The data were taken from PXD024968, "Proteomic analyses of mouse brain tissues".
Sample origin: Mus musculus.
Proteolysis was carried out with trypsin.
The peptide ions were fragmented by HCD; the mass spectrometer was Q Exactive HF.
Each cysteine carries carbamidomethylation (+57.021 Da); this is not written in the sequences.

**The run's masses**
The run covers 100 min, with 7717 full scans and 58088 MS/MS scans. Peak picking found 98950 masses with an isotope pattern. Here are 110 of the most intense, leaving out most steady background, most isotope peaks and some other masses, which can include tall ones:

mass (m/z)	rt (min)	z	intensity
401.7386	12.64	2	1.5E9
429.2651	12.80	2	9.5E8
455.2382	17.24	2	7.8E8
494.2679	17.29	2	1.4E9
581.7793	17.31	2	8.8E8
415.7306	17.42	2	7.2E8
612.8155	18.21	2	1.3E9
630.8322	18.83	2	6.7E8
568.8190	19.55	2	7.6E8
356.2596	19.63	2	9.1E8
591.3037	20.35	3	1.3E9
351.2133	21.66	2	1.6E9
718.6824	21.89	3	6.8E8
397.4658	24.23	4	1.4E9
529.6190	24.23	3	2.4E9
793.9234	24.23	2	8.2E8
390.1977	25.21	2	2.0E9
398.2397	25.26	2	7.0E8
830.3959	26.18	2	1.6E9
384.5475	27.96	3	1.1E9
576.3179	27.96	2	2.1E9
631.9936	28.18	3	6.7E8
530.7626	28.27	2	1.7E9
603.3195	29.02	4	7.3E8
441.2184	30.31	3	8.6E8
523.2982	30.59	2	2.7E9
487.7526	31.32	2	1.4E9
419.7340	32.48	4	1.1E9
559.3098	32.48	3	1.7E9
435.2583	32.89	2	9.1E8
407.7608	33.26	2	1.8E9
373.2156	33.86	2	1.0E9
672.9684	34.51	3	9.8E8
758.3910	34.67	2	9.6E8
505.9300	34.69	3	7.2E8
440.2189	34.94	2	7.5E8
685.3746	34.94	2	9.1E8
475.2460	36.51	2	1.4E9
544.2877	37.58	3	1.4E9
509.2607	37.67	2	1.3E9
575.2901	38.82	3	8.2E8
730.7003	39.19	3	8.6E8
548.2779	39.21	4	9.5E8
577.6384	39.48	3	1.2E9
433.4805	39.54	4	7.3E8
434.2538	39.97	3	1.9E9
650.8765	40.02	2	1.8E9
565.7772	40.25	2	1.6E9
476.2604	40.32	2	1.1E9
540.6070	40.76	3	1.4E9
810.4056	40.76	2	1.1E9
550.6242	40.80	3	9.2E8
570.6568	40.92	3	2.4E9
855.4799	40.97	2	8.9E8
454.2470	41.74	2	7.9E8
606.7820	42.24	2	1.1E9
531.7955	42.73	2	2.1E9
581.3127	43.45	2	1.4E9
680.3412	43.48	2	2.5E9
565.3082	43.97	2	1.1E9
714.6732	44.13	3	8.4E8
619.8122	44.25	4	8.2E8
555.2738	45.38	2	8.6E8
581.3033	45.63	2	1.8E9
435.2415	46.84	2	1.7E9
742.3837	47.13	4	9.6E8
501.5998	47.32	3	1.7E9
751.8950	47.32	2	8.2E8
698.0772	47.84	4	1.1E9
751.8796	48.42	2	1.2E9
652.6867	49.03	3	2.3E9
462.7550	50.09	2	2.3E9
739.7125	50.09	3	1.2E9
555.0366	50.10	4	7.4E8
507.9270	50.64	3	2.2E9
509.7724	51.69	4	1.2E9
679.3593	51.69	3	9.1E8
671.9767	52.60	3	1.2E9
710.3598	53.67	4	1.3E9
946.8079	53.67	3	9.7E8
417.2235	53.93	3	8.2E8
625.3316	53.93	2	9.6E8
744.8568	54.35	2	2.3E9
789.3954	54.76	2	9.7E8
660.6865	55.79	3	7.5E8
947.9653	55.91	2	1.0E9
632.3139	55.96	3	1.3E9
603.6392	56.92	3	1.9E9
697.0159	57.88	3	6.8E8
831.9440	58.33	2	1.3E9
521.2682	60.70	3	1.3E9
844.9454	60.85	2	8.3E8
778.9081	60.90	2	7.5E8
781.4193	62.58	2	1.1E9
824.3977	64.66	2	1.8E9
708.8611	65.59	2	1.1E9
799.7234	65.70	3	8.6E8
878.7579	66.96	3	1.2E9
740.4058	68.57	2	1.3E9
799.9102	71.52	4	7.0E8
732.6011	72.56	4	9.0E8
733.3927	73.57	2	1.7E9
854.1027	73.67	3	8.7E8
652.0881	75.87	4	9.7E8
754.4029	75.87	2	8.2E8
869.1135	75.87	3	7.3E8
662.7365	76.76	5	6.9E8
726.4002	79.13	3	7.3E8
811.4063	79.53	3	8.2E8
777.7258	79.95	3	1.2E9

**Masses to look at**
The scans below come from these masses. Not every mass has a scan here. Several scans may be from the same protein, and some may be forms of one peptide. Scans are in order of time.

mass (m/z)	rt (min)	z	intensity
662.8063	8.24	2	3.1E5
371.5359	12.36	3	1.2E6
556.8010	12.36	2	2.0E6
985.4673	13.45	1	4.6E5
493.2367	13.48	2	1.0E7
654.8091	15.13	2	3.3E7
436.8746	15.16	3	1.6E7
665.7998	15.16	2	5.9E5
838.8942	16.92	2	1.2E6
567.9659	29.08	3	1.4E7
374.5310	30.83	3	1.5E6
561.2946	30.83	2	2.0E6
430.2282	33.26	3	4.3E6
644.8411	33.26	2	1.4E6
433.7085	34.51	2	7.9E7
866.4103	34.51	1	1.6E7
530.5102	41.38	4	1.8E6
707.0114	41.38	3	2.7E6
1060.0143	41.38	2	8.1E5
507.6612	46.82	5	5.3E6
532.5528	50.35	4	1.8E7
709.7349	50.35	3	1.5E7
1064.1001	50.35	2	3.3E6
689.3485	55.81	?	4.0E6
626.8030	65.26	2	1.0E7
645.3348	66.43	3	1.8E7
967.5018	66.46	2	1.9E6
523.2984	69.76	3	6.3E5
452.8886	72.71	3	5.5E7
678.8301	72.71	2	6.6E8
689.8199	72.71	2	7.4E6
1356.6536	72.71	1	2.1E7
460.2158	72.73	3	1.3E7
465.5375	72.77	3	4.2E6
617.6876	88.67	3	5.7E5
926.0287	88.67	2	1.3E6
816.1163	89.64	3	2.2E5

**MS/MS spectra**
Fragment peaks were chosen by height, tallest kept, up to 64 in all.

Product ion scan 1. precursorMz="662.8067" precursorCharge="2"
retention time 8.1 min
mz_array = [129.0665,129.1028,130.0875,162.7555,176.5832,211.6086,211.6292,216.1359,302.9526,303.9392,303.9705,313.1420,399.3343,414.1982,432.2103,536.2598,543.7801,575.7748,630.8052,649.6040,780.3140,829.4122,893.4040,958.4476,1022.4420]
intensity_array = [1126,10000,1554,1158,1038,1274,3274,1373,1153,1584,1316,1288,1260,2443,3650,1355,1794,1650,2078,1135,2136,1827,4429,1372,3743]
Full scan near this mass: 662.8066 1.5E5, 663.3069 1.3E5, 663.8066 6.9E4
Assignment: SSKELEDM[Oxidation]NQK - 99%
Protein: Troponin I, fast skeletal muscle (Tnni2, P13412)
Assigned peaks:
536.2598: y4
780.3140: y6
893.4040: y7
1022.4420: y8
575.7748: y9++
432.2103: b4
129.1028: y1-H2O
130.0875: y1-NH3
958.4476: y8-CH4SO
414.1982: b4-H2O
630.8052: p-CH4SO++

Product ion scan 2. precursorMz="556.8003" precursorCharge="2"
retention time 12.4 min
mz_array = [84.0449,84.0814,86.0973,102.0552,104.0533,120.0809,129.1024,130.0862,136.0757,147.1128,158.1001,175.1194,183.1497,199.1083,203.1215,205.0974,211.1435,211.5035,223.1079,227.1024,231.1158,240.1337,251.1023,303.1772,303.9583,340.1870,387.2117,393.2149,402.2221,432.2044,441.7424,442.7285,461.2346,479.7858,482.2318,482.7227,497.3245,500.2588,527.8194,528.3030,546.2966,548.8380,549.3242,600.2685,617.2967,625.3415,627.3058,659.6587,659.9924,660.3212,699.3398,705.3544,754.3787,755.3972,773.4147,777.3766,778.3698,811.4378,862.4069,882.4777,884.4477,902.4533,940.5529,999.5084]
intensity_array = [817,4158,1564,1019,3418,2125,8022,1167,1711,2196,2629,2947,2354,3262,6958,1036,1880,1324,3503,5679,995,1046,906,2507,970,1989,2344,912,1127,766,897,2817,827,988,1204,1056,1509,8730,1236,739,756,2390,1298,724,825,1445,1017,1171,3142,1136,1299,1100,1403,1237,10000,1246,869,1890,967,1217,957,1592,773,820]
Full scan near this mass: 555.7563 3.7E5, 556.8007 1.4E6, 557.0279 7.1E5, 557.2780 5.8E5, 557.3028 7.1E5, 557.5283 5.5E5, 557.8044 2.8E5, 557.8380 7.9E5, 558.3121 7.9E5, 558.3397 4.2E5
Assignment: LPEPSKNAEK - 99%
Protein: Kelch-like protein 41 (Klhl41, A2AUC9)
Assigned peaks:
147.1128: y1
461.2346: y4
773.4147: y7
387.2117: y7++
902.4533: y8
999.5084: y9
500.2588: y9++
211.1435: b2
340.1870: b3
129.1024: y1-H2O
130.0862: y1-NH3
755.3972: y7-H2O
884.4477: y8-H2O
442.7285: y8-H2O++
183.1497: a2
627.3058: PSKNAE internal
84.0449: imm(E-H2O)
84.0814: imm(K-NH3)
86.0973: imm(L/I)
102.0552: imm(E)

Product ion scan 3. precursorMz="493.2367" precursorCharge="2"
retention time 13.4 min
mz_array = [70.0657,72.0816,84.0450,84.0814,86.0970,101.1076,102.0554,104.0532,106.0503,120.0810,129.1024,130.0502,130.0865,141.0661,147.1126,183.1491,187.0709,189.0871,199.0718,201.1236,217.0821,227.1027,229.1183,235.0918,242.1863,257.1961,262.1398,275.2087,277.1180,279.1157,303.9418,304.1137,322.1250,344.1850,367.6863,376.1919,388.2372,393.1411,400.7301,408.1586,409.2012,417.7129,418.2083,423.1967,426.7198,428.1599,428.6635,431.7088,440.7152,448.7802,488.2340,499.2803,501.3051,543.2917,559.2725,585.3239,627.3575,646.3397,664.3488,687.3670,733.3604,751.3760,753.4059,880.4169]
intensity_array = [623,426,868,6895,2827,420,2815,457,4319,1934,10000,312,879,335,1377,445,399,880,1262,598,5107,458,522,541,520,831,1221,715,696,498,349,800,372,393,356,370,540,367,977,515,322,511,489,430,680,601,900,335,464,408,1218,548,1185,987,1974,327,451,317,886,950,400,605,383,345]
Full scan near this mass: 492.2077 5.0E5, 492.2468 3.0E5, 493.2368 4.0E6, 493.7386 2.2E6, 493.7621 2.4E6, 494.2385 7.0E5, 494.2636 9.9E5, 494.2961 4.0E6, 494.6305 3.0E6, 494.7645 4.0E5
Assignment: KKMFESES - 99%
Protein: Troponin I, fast skeletal muscle (Tnni2, P13412)
Assigned peaks:
106.0503: y1
235.0918: y2
322.1250: y3
257.1961: b2
388.2372: b3
664.3488: b5
751.3760: b6
376.1919: b6++
880.4169: b7
440.7152: b7++
217.0821: y2-H2O
304.1137: y3-H2O
646.3397: b5-H2O
733.3604: b6-H2O
367.6863: b6-NH3++
431.7088: b7-H2O++
101.1076: a1
408.1586: MFE internal
84.0450: imm(E-H2O)
84.0814: imm(K-NH3)
102.0554: imm(E)
104.0532: imm(M)
120.0810: imm(F)

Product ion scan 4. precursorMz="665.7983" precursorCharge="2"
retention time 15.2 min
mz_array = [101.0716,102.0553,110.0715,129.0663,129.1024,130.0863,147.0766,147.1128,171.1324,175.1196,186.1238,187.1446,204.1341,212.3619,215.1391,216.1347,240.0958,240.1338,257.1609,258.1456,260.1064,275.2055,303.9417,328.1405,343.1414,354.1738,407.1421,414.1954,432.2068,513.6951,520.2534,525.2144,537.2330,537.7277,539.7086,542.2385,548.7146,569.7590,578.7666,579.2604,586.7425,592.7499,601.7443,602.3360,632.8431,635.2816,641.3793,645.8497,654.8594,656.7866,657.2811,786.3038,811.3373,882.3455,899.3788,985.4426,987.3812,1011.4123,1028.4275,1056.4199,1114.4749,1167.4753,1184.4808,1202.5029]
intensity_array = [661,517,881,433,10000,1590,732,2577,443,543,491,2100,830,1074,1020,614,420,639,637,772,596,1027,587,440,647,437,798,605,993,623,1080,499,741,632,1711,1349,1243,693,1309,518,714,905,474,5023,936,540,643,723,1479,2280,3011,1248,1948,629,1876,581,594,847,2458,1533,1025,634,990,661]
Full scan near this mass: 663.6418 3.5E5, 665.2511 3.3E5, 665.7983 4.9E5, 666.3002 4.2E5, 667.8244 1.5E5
Against scan 1, this peptide measures about 5.98 Da heavier. The peaks in common include that scan's b4. Shifted by that mass, divided by the ion's charge: that scan's y6 to 786.3038, y7 to 899.3788, y8 to 1028.4275, y9++ to 578.7666.
Assignment: SSKELEDMNQK with a sodium ion in place of a proton (+21.982 Da) (unlocalised) - 90%
Protein: Troponin I, fast skeletal muscle (Tnni2, P13412)
Assigned peaks:
147.1128: y1
520.2534: y4
635.2816: y5
786.3038: y6
899.3788: y7
1028.4275: y8
578.7666: y9++
432.2068: b4
811.3373: b7
1056.4199: b9
1184.4808: b10
592.7499: b10++
129.1024: y1-H2O
130.0863: y1-NH3
257.1609: y2-H2O
258.1456: y2-NH3
1011.4123: y8-NH3
569.7590: y9-H2O++
414.1954: b4-H2O
1167.4753: b10-NH3
147.0766: a2
656.7866: p-H2O++
657.2811: p-NH3++
101.0716: imm(Q)
102.0553: imm(E)

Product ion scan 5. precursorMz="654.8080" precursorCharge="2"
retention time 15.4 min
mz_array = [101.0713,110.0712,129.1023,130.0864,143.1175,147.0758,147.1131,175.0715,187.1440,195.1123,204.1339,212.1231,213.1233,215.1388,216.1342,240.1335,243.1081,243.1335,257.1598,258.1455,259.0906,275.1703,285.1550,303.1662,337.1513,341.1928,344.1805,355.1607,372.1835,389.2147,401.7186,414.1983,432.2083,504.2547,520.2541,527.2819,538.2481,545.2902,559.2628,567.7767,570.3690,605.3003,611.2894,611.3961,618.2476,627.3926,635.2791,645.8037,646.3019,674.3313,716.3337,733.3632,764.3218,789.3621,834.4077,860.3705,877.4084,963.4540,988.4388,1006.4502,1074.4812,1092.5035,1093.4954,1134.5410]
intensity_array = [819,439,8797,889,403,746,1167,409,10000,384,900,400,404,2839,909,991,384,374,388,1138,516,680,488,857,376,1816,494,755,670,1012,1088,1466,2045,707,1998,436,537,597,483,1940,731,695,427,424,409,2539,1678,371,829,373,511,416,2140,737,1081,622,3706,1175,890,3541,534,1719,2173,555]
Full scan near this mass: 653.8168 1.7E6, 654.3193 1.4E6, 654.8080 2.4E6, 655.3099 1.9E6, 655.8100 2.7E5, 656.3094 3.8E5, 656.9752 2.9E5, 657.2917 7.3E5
Against scan 1, the neutral mass is about 16.00 Da lighter. Recurring here: that scan's b4. Shifted by that mass, divided by the ion's charge: that scan's y4 to 520.2541, y6 to 764.3218, y7 to 877.4084, y8 to 1006.4502, y9++ to 567.7767.
Assignment: SSKELEDMNQK - 99%
Protein: Troponin I, fast skeletal muscle (Tnni2, P13412)
Assigned peaks:
147.1131: y1
275.1703: y2
389.2147: y3
520.2541: y4
635.2791: y5
764.3218: y6
877.4084: y7
1006.4502: y8
1134.5410: y9
567.7767: y9++
611.2894: y10++
175.0715: b2
303.1662: b3
432.2083: b4
545.2902: b5
674.3313: b6
789.3621: b7
129.1023: y1-H2O
130.0864: y1-NH3
257.1598: y2-H2O
258.1455: y2-NH3
372.1835: y3-NH3
618.2476: y5-NH3
860.3705: y7-NH3
988.4388: y8-H2O
559.2628: y9-NH3++
285.1550: b3-H2O
414.1983: b4-H2O
527.2819: b5-H2O
147.0758: a2
645.8037: p-H2O++
646.3019: p-NH3++
216.1342: SK internal
243.1081: NQ internal
243.1335: EL internal
101.0713: imm(Q)
Likely co-fragmented peptide: TLEETQTYHGK (2+), giving y2 204.1339, b2 215.1388, y3 341.1928, b3 344.1805, y4 504.2547, y5 605.3003, y6 733.3632, y7 834.4077, y8 963.4540

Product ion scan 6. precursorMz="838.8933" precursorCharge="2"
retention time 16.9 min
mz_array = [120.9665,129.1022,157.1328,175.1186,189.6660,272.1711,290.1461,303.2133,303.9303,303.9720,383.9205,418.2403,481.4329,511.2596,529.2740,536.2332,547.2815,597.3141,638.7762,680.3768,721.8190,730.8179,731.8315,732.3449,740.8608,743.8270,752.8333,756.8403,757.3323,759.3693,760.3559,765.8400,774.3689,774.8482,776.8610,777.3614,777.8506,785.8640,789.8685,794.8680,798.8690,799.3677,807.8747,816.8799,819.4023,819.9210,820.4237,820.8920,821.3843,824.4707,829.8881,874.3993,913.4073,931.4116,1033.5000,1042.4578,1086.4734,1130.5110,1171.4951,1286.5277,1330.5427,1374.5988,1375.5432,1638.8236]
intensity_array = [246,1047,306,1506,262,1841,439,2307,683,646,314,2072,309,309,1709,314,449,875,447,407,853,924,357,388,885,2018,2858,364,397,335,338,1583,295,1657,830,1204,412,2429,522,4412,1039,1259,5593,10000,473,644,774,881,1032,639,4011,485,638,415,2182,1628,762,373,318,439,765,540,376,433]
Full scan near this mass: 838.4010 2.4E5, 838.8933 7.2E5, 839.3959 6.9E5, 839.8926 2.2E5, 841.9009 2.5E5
Assignment: NYIRTETTEDERK + a sodium ion in place of a proton (+21.982 Da) (site open) - 35%
Protein: 1-phosphatidylinositol 3-phosphate 5-kinase (Pikfyve, Q9Z1T6), if the peptide is right
Assigned peaks:
303.2133: y2
547.2815: y4
799.3677: b6
1130.5110: b9
765.8400: b12++
129.1022: y1-H2O
529.2740: y4-H2O
756.8403: b12-H2O++
757.3323: b12-NH3++
829.8881: p-H2O++

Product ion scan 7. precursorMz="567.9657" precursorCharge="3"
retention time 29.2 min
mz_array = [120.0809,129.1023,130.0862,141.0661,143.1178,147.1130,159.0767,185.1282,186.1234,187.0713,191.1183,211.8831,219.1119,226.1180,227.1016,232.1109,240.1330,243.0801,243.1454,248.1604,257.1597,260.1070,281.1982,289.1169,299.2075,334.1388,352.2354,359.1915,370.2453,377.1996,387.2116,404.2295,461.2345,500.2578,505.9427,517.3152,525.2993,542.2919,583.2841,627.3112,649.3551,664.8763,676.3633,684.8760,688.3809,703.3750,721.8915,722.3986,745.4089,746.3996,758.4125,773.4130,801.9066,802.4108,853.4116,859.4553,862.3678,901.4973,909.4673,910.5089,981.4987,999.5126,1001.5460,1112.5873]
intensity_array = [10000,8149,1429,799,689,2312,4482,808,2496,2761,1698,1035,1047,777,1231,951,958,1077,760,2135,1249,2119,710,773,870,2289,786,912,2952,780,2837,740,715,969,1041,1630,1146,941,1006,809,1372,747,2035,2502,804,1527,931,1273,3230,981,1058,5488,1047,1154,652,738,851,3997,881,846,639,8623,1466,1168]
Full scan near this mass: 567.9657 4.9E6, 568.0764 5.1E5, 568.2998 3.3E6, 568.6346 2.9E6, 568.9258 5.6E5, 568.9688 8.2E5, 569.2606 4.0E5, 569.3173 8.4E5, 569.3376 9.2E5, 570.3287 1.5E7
Relative to scan 2, this peptide measures about 589.29 Da heavier. The peaks in common include scan 2's y1, y4, y7, y7++, y9 and y9++.
Assignment: DAFAGKLPEPSKNAEK - 99%
Protein: Kelch-like protein 41 (Klhl41, A2AUC9)
Assigned peaks:
147.1130: y1
461.2345: y4
676.3633: y6
773.4130: y7
387.2116: y7++
999.5126: y9
500.2578: y9++
1112.5873: y10
649.3551: y12++
684.8760: y13++
758.4125: y14++
505.9427: y14+++
187.0713: b2
334.1388: b3
703.3750: b7
129.1023: y1-H2O
130.0862: y1-NH3
981.4987: y9-H2O
159.0767: a2
186.1234: GK internal
191.1183: AF-CO internal
219.1119: AF internal
227.1016: PE internal
243.1454: KN internal
257.1597: AGK internal
299.2075: GKL internal
370.2453: AGKL internal
404.2295: FAGK internal
627.3112: PSKNAE internal
120.0809: imm(F)

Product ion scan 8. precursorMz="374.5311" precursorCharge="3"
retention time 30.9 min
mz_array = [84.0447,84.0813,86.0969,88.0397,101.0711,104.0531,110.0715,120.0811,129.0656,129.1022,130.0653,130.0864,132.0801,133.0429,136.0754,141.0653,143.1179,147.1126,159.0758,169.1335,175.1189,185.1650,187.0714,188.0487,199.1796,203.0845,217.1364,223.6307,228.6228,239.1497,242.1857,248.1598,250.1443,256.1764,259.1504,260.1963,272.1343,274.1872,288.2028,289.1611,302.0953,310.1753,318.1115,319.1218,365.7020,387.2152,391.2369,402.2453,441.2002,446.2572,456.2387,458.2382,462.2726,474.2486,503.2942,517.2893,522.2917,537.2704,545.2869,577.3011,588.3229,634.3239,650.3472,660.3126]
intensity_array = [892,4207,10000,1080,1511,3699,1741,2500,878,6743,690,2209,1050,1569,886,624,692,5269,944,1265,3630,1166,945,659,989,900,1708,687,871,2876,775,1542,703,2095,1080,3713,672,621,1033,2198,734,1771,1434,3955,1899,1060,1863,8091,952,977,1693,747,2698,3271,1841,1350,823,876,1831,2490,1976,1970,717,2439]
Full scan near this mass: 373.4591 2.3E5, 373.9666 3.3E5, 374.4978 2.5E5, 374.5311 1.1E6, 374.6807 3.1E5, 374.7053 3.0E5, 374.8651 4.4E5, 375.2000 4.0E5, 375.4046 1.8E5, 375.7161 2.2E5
Assignment: VRMSADAMLK - 99%
Protein: Troponin I, fast skeletal muscle (Tnni2, P13412)
Assigned peaks:
147.1126: y1
260.1963: y2
391.2369: y3
462.2726: y4
577.3011: y5
256.1764: b2
387.2152: b3
474.2486: b4
545.2869: b5
660.3126: b6
129.1022: y1-H2O
130.0864: y1-NH3
242.1857: y2-H2O
239.1497: b2-NH3
120.0811: b2-NH3++
456.2387: b4-H2O
228.6228: b4-H2O++
446.2572: a4
517.2893: a5
141.0653: SA-H2O internal
159.0758: SA internal
187.0714: AD internal
203.0845: AM internal
318.1115: DAM internal
84.0813: imm(K-NH3)
86.0969: imm(L/I)
88.0397: imm(D)
104.0531: imm(M)

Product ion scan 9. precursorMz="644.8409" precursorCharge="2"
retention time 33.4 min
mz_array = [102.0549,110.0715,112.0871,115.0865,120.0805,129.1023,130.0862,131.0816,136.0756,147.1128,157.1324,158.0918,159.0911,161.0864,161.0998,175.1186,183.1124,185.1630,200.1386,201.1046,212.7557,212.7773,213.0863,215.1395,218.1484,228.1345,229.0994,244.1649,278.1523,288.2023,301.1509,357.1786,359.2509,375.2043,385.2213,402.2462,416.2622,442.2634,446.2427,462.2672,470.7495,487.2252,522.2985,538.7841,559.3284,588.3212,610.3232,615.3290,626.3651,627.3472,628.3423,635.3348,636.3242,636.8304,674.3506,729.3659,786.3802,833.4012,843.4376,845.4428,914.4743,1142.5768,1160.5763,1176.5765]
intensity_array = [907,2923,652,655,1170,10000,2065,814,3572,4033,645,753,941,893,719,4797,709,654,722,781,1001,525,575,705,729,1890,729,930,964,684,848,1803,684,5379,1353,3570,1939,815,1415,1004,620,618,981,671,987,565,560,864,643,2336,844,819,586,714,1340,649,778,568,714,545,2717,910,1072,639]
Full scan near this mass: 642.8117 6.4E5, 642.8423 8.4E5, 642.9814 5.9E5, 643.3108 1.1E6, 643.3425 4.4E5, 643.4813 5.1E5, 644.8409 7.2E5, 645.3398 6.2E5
Assignment: KGDWKDLAPMK - 99%
Protein: Kelch-like protein 41 (Klhl41, A2AUC9)
Assigned peaks:
147.1128: y1
278.1523: y2
375.2043: y3
446.2427: y4
559.3284: y5
674.3506: y6
1160.5763: y10
301.1509: b3
487.2252: b4
615.3290: b5
843.4376: b7
914.4743: b8
1142.5768: b10
129.1023: y1-H2O
130.0862: y1-NH3
636.3242: p-NH3++
159.0911: imm(W)
636.8304: p-NH3++ isotope

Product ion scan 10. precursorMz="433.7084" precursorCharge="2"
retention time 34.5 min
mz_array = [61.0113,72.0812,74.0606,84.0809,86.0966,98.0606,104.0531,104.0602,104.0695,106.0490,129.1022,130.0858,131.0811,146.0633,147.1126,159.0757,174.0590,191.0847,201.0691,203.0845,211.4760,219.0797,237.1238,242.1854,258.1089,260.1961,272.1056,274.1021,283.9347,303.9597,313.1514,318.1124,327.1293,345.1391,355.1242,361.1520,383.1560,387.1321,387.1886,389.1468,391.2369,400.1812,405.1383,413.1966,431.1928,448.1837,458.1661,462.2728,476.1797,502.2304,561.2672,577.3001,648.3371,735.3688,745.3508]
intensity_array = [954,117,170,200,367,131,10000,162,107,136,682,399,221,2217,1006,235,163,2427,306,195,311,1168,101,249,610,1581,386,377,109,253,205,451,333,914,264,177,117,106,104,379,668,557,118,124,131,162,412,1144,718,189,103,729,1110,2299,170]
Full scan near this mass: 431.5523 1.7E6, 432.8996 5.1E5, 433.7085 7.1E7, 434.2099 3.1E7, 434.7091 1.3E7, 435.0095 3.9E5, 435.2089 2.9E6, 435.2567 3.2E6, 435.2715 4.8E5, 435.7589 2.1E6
Relative to scan 8, the neutral mass is about 255.17 Da lighter. Shared peaks include that scan's y1, y2, y3, y4 and y5. Moved by the same mass: that scan's b4 to 219.0797 (b2 here), b6 to 405.1383 (b4 here).
Assignment: MSADAMLK - 99%
Protein: Troponin I, fast skeletal muscle (Tnni2, P13412)
Assigned peaks:
147.1126: y1
260.1961: y2
391.2369: y3
462.2728: y4
577.3001: y5
648.3371: y6
735.3688: y7
219.0797: b2
405.1383: b4
476.1797: b5
129.1022: y1-H2O
130.0858: y1-NH3
242.1854: y2-H2O
201.0691: b2-H2O
272.1056: b3-H2O
387.1321: b4-H2O
458.1661: b5-H2O
191.0847: a2
448.1837: a5
131.0811: SA-CO internal
159.0757: SA internal
203.0845: AM internal
258.1089: ADA internal
274.1021: SAD internal
318.1124: DAM internal
345.1391: SADA internal
389.1468: ADAM internal
431.1928: DAML internal
84.0809: imm(K-NH3)
86.0966: imm(L/I)
104.0531: imm(M)

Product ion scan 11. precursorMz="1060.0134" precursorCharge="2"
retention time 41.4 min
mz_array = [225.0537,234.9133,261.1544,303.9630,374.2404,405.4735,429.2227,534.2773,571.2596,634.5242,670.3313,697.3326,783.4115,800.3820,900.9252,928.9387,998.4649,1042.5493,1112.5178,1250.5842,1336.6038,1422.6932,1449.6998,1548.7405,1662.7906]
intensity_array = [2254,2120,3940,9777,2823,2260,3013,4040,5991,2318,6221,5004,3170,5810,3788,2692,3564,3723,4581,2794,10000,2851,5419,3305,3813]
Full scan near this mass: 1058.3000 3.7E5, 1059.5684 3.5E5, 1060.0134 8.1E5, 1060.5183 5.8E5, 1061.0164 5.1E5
Assignment: VYGHNVISHNGMIYCLGGK - 99%
Protein: Kelch-like protein 41 (Klhl41, A2AUC9)
Assigned peaks:
261.1544: y3
374.2404: y4
534.2773: y5
697.3326: y6
998.4649: y9
1112.5178: y10
1336.6038: y12
1449.6998: y13
1548.7405: y14
1662.7906: y15
928.9387: y17++
571.2596: b5
670.3313: b6
783.4115: b7
1422.6932: b13

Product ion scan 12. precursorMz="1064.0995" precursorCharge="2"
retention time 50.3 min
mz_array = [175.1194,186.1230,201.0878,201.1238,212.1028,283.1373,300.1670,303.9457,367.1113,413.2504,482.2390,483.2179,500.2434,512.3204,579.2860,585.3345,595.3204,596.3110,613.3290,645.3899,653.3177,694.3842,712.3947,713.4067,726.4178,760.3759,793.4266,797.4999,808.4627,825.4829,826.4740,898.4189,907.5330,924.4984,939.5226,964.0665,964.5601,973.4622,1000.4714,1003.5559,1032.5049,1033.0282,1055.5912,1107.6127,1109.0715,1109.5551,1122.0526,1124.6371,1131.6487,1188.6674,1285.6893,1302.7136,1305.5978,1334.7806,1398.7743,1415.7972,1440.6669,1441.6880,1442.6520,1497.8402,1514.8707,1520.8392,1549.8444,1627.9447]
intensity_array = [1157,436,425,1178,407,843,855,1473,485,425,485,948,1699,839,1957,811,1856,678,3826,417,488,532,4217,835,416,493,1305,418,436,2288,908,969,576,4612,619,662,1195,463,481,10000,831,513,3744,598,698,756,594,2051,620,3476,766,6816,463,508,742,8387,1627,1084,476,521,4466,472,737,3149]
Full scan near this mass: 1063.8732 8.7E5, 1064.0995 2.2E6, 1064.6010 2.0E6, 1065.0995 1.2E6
Assignment: AENGKLVINGKPITIFQER - 99%
Protein: Glyceraldehyde-3-phosphate dehydrogenase (Gapdh, P16858)
Assigned peaks:
175.1194: y1
579.2860: y4
793.4266: y6
1003.5559: y8
1131.6487: y9
1188.6674: y10
1302.7136: y11
1415.7972: y12
1514.8707: y13
1627.9447: y14
964.0665: y17++
201.0878: b2
500.2434: b5
613.3290: b6
712.3947: b7
825.4829: b8
939.5226: b9
1124.6371: b11
1334.7806: b13
1285.6893: y11-NH3
1398.7743: y12-NH3
1497.8402: y13-NH3
482.2390: b5-H2O
483.2179: b5-NH3
595.3204: b6-H2O
596.3110: b6-NH3
694.3842: b7-H2O
808.4627: b8-NH3
1107.6127: b11-NH3
585.3345: a6
1055.5912: p-NH3++
186.1230: GK internal
300.1670: NGK internal
413.2504: NGKL internal
964.5601: y17++ isotope

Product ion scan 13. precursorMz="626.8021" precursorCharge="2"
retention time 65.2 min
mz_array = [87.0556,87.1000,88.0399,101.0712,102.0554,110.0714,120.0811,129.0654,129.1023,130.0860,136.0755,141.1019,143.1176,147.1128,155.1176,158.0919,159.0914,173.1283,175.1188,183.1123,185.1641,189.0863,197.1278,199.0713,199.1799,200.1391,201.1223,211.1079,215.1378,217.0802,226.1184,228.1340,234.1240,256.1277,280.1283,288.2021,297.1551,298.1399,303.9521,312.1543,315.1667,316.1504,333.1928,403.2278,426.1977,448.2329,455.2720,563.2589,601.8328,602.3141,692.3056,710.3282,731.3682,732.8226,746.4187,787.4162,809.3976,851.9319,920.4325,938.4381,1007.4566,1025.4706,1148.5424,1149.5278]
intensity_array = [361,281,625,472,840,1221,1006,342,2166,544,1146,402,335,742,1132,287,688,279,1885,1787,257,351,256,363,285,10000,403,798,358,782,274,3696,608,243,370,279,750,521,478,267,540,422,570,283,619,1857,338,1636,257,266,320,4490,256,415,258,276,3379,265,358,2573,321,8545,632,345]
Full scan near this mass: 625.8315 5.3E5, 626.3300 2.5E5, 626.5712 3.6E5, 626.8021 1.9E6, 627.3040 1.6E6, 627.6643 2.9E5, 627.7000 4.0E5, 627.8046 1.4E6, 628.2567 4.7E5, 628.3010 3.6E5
Assignment: NLSEVFDCIR - 99%
Protein: Kelch-like protein 41 (Klhl41, A2AUC9)
Assigned peaks:
175.1188: y1
288.2021: y2
448.2329: y3
563.2589: y4
710.3282: y5
809.3976: y6
938.4381: y7
1025.4706: y8
228.1340: b2
315.1667: b3
158.0919: y1-NH3
920.4325: y7-H2O
1007.4566: y8-H2O
211.1079: b2-NH3
297.1551: b3-H2O
298.1399: b3-NH3
426.1977: b4-H2O
87.0556: a1
200.1391: a2
173.1283: LS-CO internal
183.1123: LS-H2O internal
189.0863: SE-CO internal
199.0713: SE-H2O internal
201.1223: LS internal
217.0802: SE internal
316.1504: SEV internal
88.0399: imm(D)
102.0554: imm(E)
120.0811: imm(F)

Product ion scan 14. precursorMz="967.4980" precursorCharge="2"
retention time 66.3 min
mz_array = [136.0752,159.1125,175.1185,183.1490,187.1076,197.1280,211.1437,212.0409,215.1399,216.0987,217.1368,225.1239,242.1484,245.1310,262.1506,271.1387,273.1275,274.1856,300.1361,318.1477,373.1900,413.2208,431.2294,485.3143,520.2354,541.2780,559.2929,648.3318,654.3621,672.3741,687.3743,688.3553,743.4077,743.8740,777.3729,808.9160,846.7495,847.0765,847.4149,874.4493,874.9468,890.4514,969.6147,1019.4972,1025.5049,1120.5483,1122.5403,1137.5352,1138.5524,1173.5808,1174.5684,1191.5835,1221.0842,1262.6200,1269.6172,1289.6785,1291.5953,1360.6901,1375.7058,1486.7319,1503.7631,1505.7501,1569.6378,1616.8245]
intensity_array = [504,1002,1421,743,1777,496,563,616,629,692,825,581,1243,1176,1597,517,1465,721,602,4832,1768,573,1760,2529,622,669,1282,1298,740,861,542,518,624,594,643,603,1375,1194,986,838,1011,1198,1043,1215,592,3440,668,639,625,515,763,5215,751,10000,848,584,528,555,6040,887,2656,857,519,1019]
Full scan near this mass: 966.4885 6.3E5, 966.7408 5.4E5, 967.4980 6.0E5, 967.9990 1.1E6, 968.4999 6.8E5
Assignment: SVMLQIAATELEKEESR - 99%
Protein: Troponin I, fast skeletal muscle (Tnni2, P13412)
Assigned peaks:
175.1185: y1
262.1506: y2
520.2354: y4
648.3318: y5
777.3729: y6
890.4514: y7
1019.4972: y8
1120.5483: y9
1191.5835: y10
1262.6200: y11
1375.7058: y12
688.3553: y12++
1503.7631: y13
874.4493: y15++
187.1076: b2
318.1477: b3
431.2294: b4
559.2929: b5
672.3741: b6
743.4077: b7
1173.5808: y10-H2O
1486.7319: y13-NH3
743.8740: y13-NH3++
300.1361: b3-H2O
413.2208: b4-H2O
541.2780: b5-H2O
654.3621: b6-H2O
159.1125: a2
217.1368: ML-CO internal
242.1484: LQ internal
245.1310: ML internal
373.1900: MLQ internal
874.9468: y15++ isotope

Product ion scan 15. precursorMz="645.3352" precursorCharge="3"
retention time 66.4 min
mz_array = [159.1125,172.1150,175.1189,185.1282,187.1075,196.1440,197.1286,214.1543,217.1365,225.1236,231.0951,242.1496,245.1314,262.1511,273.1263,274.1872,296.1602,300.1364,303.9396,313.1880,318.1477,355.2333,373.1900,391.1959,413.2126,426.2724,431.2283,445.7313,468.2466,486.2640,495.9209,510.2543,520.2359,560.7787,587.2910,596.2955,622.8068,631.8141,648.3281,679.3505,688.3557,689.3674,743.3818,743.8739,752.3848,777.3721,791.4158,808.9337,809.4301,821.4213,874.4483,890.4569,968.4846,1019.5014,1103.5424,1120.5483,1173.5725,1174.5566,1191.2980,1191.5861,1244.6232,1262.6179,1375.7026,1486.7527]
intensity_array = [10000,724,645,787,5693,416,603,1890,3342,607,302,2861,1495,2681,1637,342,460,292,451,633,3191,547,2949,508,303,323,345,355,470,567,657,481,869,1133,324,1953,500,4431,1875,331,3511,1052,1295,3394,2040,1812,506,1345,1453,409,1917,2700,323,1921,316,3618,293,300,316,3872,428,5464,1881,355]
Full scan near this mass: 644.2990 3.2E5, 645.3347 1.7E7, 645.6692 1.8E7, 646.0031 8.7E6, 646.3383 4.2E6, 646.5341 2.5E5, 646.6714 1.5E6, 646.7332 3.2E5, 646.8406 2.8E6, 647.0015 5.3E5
The same neutral mass as scan 14, in a different charge state and at about the same time. Recurring here: scan 14's y7, y8, y9, y10, y11, y12, y12++ and y15++.
Assignment: SVMLQIAATELEKEESR - 99%
Protein: Troponin I, fast skeletal muscle (Tnni2, P13412)
Assigned peaks:
175.1189: y1
262.1511: y2
391.1959: y3
520.2359: y4
648.3281: y5
777.3721: y6
890.4569: y7
445.7313: y7++
1019.5014: y8
510.2543: y8++
1120.5483: y9
560.7787: y9++
1191.5861: y10
596.2955: y10++
1262.6179: y11
631.8141: y11++
1375.7026: y12
688.3557: y12++
752.3848: y13++
808.9337: y14++
874.4483: y15++
187.1075: b2
318.1477: b3
431.2283: b4
1173.5725: y10-H2O
1174.5566: y10-NH3
587.2910: y10-H2O++
622.8068: y11-H2O++
679.3505: y12-H2O++
743.3818: y13-H2O++
743.8739: y13-NH3++
300.1364: b3-H2O
159.1125: a2
185.1282: IA internal
214.1543: LQ-CO internal
217.1365: ML-CO internal
231.0951: TE internal
242.1496: LQ internal
245.1314: ML internal
313.1880: QIA internal
355.2333: LQI internal
373.1900: MLQ internal
426.2724: LQIA internal
809.4301: y14++ isotope

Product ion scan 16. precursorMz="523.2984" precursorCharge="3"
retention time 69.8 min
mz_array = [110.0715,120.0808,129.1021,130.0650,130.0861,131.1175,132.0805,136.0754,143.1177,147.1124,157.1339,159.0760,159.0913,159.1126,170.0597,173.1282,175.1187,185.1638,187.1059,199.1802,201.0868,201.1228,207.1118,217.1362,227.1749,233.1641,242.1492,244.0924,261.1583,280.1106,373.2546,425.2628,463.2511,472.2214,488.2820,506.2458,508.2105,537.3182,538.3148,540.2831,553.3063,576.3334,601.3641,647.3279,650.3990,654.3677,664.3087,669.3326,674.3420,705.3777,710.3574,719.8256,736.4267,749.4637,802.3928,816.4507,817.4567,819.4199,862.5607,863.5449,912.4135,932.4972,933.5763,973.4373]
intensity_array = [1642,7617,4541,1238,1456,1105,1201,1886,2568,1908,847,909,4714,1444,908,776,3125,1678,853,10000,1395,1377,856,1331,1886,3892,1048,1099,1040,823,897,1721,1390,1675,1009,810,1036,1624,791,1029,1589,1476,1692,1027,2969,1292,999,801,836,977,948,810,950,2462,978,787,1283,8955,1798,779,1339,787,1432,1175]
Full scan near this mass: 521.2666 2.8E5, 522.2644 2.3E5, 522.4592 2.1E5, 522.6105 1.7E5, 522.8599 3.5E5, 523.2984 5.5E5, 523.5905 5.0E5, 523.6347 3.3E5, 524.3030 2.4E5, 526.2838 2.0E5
Assignment: IFSSAEALVLSFRK - 99%
Protein: Ubiquitin-protein ligase E3A (Ube3a, O08759)
Assigned peaks:
147.1124: y1
537.3182: y4
650.3990: y5
749.4637: y6
862.5607: y7
933.5763: y8
654.3677: y12++
261.1583: b2
819.4199: b8
129.1021: y1-H2O
130.0861: y1-NH3
233.1641: a2
120.0808: imm(F)

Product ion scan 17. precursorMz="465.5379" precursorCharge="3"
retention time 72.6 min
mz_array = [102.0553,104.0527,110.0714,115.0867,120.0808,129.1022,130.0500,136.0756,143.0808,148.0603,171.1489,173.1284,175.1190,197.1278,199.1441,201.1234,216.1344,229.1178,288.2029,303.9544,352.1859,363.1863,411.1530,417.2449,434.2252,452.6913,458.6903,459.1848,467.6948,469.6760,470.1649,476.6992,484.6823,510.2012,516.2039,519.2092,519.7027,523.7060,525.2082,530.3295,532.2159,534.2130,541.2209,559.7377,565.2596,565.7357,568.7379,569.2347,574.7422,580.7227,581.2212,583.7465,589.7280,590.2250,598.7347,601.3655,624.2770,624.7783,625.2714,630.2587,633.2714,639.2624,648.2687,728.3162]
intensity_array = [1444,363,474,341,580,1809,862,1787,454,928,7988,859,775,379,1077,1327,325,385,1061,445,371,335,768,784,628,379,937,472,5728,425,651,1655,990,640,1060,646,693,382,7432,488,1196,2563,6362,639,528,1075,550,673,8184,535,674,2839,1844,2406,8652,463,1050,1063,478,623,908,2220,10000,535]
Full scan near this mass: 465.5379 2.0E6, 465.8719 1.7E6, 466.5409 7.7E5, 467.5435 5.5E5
Assignment: no reliable match

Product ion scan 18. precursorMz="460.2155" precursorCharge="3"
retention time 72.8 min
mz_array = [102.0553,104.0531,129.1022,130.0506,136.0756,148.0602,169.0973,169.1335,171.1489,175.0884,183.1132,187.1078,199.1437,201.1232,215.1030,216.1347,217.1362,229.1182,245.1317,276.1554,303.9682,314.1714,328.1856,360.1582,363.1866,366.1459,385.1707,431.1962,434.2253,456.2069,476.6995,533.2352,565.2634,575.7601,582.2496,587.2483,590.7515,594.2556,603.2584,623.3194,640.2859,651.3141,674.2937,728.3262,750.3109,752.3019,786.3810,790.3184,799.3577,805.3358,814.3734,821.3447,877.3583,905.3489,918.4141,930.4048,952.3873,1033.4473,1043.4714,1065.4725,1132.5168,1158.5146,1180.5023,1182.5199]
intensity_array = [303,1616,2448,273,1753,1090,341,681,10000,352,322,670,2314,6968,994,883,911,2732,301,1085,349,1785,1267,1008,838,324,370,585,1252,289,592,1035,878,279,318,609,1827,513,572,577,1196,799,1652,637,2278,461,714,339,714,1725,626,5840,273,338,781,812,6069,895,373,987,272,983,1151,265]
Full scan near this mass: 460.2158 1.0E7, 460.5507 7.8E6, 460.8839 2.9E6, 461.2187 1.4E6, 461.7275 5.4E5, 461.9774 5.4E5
Assignment: no peptide assigned

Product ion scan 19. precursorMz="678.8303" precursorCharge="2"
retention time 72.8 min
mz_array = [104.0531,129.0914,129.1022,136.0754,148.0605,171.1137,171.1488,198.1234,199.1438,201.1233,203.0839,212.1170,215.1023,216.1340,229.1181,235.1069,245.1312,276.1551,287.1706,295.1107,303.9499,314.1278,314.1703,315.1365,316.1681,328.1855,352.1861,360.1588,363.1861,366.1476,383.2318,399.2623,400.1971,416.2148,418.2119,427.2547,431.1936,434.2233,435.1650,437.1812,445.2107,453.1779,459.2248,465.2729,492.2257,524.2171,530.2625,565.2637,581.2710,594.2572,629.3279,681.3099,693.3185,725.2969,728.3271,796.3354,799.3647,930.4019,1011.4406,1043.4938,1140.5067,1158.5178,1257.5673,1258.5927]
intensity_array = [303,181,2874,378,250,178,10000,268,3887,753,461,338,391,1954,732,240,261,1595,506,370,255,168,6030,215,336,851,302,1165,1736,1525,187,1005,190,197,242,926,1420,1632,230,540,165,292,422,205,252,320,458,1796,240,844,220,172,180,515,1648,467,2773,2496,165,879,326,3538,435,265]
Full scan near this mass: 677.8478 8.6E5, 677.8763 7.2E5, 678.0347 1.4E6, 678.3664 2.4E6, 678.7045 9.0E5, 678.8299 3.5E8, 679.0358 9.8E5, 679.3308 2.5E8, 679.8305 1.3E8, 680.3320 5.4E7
Assignment: VVDLMAYMASKE - 99%
Protein: Glyceraldehyde-3-phosphate dehydrogenase (Gapdh, P16858)
Assigned peaks:
148.0605: y1
276.1551: y2
363.1861: y3
434.2233: y4
565.2637: y5
728.3271: y6
799.3647: y7
930.4019: y8
1043.4938: y9
1158.5178: y10
199.1438: b2
314.1703: b3
427.2547: b4
629.3279: b6
416.2148: y4-H2O
1140.5067: y10-H2O
171.1488: a2
399.2623: a4
198.1234: SK-H2O internal
201.1233: DL-CO internal
203.0839: MA internal
215.1023: VD internal
216.1340: SK internal
229.1181: DL internal
235.1069: AY internal
245.1312: LM internal
287.1706: ASK internal
295.1107: YM internal
316.1681: LMA internal
328.1855: VDL internal
360.1588: DLM internal
366.1476: MAY internal
418.2119: MASK internal
431.1936: DLMA internal
437.1812: AYMA internal
453.1779: YMAS internal
459.2248: VDLM internal
104.0531: imm(M)
136.0754: imm(Y)

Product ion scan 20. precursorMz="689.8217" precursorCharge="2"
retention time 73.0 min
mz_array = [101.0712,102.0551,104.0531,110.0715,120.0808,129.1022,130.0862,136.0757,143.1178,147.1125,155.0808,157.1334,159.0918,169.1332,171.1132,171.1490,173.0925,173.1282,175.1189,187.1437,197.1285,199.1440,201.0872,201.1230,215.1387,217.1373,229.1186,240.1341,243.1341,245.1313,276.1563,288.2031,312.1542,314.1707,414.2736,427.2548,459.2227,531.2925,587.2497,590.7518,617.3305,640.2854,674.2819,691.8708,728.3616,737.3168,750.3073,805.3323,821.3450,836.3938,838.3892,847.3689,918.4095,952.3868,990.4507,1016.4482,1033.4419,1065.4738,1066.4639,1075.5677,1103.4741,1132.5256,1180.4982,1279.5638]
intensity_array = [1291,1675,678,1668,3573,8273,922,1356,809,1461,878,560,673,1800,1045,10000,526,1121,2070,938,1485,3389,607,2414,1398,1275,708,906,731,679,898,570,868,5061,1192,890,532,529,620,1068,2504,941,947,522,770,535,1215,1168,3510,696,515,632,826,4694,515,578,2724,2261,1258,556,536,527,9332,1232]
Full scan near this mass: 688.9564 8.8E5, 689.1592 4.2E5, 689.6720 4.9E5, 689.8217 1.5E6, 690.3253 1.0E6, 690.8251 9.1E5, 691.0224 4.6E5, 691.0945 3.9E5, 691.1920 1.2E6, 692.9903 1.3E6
Assignment: no peptide assigned

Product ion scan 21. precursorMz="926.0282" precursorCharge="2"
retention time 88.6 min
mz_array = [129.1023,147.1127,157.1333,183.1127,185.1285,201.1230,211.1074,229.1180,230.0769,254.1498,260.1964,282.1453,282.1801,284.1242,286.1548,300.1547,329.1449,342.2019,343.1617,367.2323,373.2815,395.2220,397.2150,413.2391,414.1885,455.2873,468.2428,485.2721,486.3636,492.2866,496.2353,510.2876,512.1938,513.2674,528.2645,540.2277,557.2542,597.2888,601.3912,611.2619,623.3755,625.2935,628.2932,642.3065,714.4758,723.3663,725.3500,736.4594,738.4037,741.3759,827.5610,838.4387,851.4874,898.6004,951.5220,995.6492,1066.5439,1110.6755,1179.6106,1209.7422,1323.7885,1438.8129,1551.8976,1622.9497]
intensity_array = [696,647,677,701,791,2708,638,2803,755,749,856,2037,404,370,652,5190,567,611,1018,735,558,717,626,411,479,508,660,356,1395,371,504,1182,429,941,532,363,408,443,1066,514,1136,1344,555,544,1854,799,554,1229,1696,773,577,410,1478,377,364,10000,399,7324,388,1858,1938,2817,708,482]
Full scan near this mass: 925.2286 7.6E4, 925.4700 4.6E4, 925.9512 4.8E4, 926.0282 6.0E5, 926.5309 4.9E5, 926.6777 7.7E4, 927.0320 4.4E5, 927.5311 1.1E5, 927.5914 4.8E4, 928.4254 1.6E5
Assignment: EVALDNVDPAILDLIIK - 99%
Protein: Kelch-like protein 41 (Klhl41, A2AUC9)
Assigned peaks:
147.1127: y1
260.1964: y2
373.2815: y3
486.3636: y4
601.3912: y5
714.4758: y6
827.5610: y7
898.6004: y8
995.6492: y9
1110.6755: y10
1209.7422: y11
1323.7885: y12
1438.8129: y13
1551.8976: y14
229.1180: b2
300.1547: b3
413.2391: b4
528.2645: b5
642.3065: b6
741.3759: b7
129.1023: y1-H2O
211.1074: b2-H2O
282.1453: b3-H2O
723.3663: b7-H2O
201.1230: a2
157.1333: AL-CO internal
185.1285: AL internal
230.0769: DN internal
282.1801: PAI internal
284.1242: DPA internal
329.1449: DNV internal
342.2019: ILD internal
343.1617: LDN internal
455.2873: ILDL internal
510.2876: PAILD internal
623.3755: PAILDL internal

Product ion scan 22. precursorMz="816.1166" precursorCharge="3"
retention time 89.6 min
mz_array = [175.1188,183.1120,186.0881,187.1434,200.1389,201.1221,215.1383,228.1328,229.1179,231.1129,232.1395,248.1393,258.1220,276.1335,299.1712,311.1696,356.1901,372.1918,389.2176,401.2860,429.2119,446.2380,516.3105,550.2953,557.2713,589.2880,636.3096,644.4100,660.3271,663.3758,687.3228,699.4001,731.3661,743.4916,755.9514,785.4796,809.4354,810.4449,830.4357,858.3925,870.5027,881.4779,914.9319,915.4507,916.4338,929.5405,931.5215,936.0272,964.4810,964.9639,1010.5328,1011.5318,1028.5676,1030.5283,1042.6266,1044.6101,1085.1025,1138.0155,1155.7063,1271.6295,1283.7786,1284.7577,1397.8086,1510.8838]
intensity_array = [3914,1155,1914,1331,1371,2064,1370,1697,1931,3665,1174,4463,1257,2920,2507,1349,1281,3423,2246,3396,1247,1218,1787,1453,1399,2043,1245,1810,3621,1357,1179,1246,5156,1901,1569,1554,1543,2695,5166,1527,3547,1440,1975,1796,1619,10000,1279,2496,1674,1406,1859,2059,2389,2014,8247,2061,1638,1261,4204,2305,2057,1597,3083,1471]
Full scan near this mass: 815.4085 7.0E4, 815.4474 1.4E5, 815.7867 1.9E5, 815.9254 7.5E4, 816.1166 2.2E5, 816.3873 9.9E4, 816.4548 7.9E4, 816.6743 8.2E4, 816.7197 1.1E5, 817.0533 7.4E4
Assignment: QFLGQMTQLNQLLGEVKDLLR picked at isotope +2 - 99%
Protein: Thrombospondin-4 (Thbs4, Q9Z1T2)
Assigned peaks:
175.1188: y1
401.2860: y3
516.3105: y4
644.4100: y5
929.5405: y8
1042.6266: y9
1155.7063: y10
1283.7786: y11
1397.8086: y12
699.4001: y12++
1510.8838: y13
755.9514: y13++
870.5027: y15++
936.0272: y16++
1028.5676: y18++
1085.1025: y19++
276.1335: b2
389.2176: b3
446.2380: b4
258.1220: b2-H2O
372.1918: b3-NH3
429.2119: b4-NH3
557.2713: b5-NH3
687.3228: b6-H2O
916.4338: b8-H2O
1271.6295: b11-H2O
248.1393: a2
809.4354: p-H2O+++
186.0881: GQ internal
200.1389: LN-CO internal
201.1221: EV-CO internal
228.1328: LN internal
229.1179: EV internal
299.1712: LGQ internal
356.1901: QLN internal

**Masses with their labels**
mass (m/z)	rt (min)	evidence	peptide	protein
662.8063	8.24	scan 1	SSKELEDM[Oxidation]NQK	Tnni2
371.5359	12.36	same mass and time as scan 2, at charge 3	LPEPSKNAEK	Klhl41
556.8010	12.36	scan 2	LPEPSKNAEK	Klhl41
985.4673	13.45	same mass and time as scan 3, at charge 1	KKMFESES	Tnni2
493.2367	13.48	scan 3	KKMFESES	Tnni2
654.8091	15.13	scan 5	SSKELEDMNQK	Tnni2
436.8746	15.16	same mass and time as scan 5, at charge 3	SSKELEDMNQK	Tnni2
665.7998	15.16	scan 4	SSKELEDMNQK and a sodium ion in place of a proton (+21.982 Da), position not fixed by the fragments	Tnni2
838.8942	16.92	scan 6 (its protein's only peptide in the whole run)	NYIRTETTEDERK + a sodium ion in place of a proton (+21.982 Da) (site open) (only a guess)	Pikfyve, if the peptide is right (rests on one peptide)
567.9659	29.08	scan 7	DAFAGKLPEPSKNAEK	Klhl41
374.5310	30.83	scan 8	VRMSADAMLK	Tnni2
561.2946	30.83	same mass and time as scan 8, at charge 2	VRMSADAMLK	Tnni2
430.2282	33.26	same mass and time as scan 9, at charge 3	KGDWKDLAPMK	Klhl41
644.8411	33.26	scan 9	KGDWKDLAPMK	Klhl41
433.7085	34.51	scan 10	MSADAMLK	Tnni2
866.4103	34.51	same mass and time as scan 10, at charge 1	MSADAMLK	Tnni2
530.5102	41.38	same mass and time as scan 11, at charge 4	VYGHNVISHNGMIYCLGGK	Klhl41
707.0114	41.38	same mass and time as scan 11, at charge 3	VYGHNVISHNGMIYCLGGK	Klhl41
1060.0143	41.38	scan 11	VYGHNVISHNGMIYCLGGK	Klhl41
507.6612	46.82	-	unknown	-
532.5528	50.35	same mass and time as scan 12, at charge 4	AENGKLVINGKPITIFQER	Gapdh
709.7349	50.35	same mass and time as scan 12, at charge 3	AENGKLVINGKPITIFQER	Gapdh
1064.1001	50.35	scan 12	AENGKLVINGKPITIFQER	Gapdh
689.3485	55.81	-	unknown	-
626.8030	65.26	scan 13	NLSEVFDCIR	Klhl41
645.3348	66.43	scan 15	SVMLQIAATELEKEESR	Tnni2
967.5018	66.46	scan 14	SVMLQIAATELEKEESR	Tnni2
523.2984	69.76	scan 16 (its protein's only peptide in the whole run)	IFSSAEALVLSFRK	Ube3a (rests on one peptide)
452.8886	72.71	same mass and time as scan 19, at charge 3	VVDLMAYMASKE	Gapdh
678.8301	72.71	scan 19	VVDLMAYMASKE	Gapdh
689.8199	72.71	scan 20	unknown	-
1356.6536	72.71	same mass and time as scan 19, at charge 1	VVDLMAYMASKE	Gapdh
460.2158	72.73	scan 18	unknown	-
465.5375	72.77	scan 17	unknown	-
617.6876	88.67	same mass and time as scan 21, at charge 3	EVALDNVDPAILDLIIK	Klhl41
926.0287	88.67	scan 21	EVALDNVDPAILDLIIK	Klhl41
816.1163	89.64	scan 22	QFLGQMTQLNQLLGEVKDLLR picked at isotope +2	Thbs4

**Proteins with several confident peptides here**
- Scans 1, 3, 4, 5, 8, 10, 14 and 15: 5 peptides of Troponin I, fast skeletal muscle (Tnni2, P13412). These scans cover residues 20-36, 89-99, 115-124 and 175-182 of its 182 residues.
- Scans 2, 7, 9, 11, 13 and 21: 6 peptides of Kelch-like protein 41 (Klhl41, A2AUC9). These scans cover residues 73-89, 214-223, 257-272, 437-455 and 472-482 of its 606 residues.
- Scans 12 and 19: 2 peptides of Glyceraldehyde-3-phosphate dehydrogenase (Gapdh, P16858). These scans cover residues 60-78 and 322-333 of its 333 residues.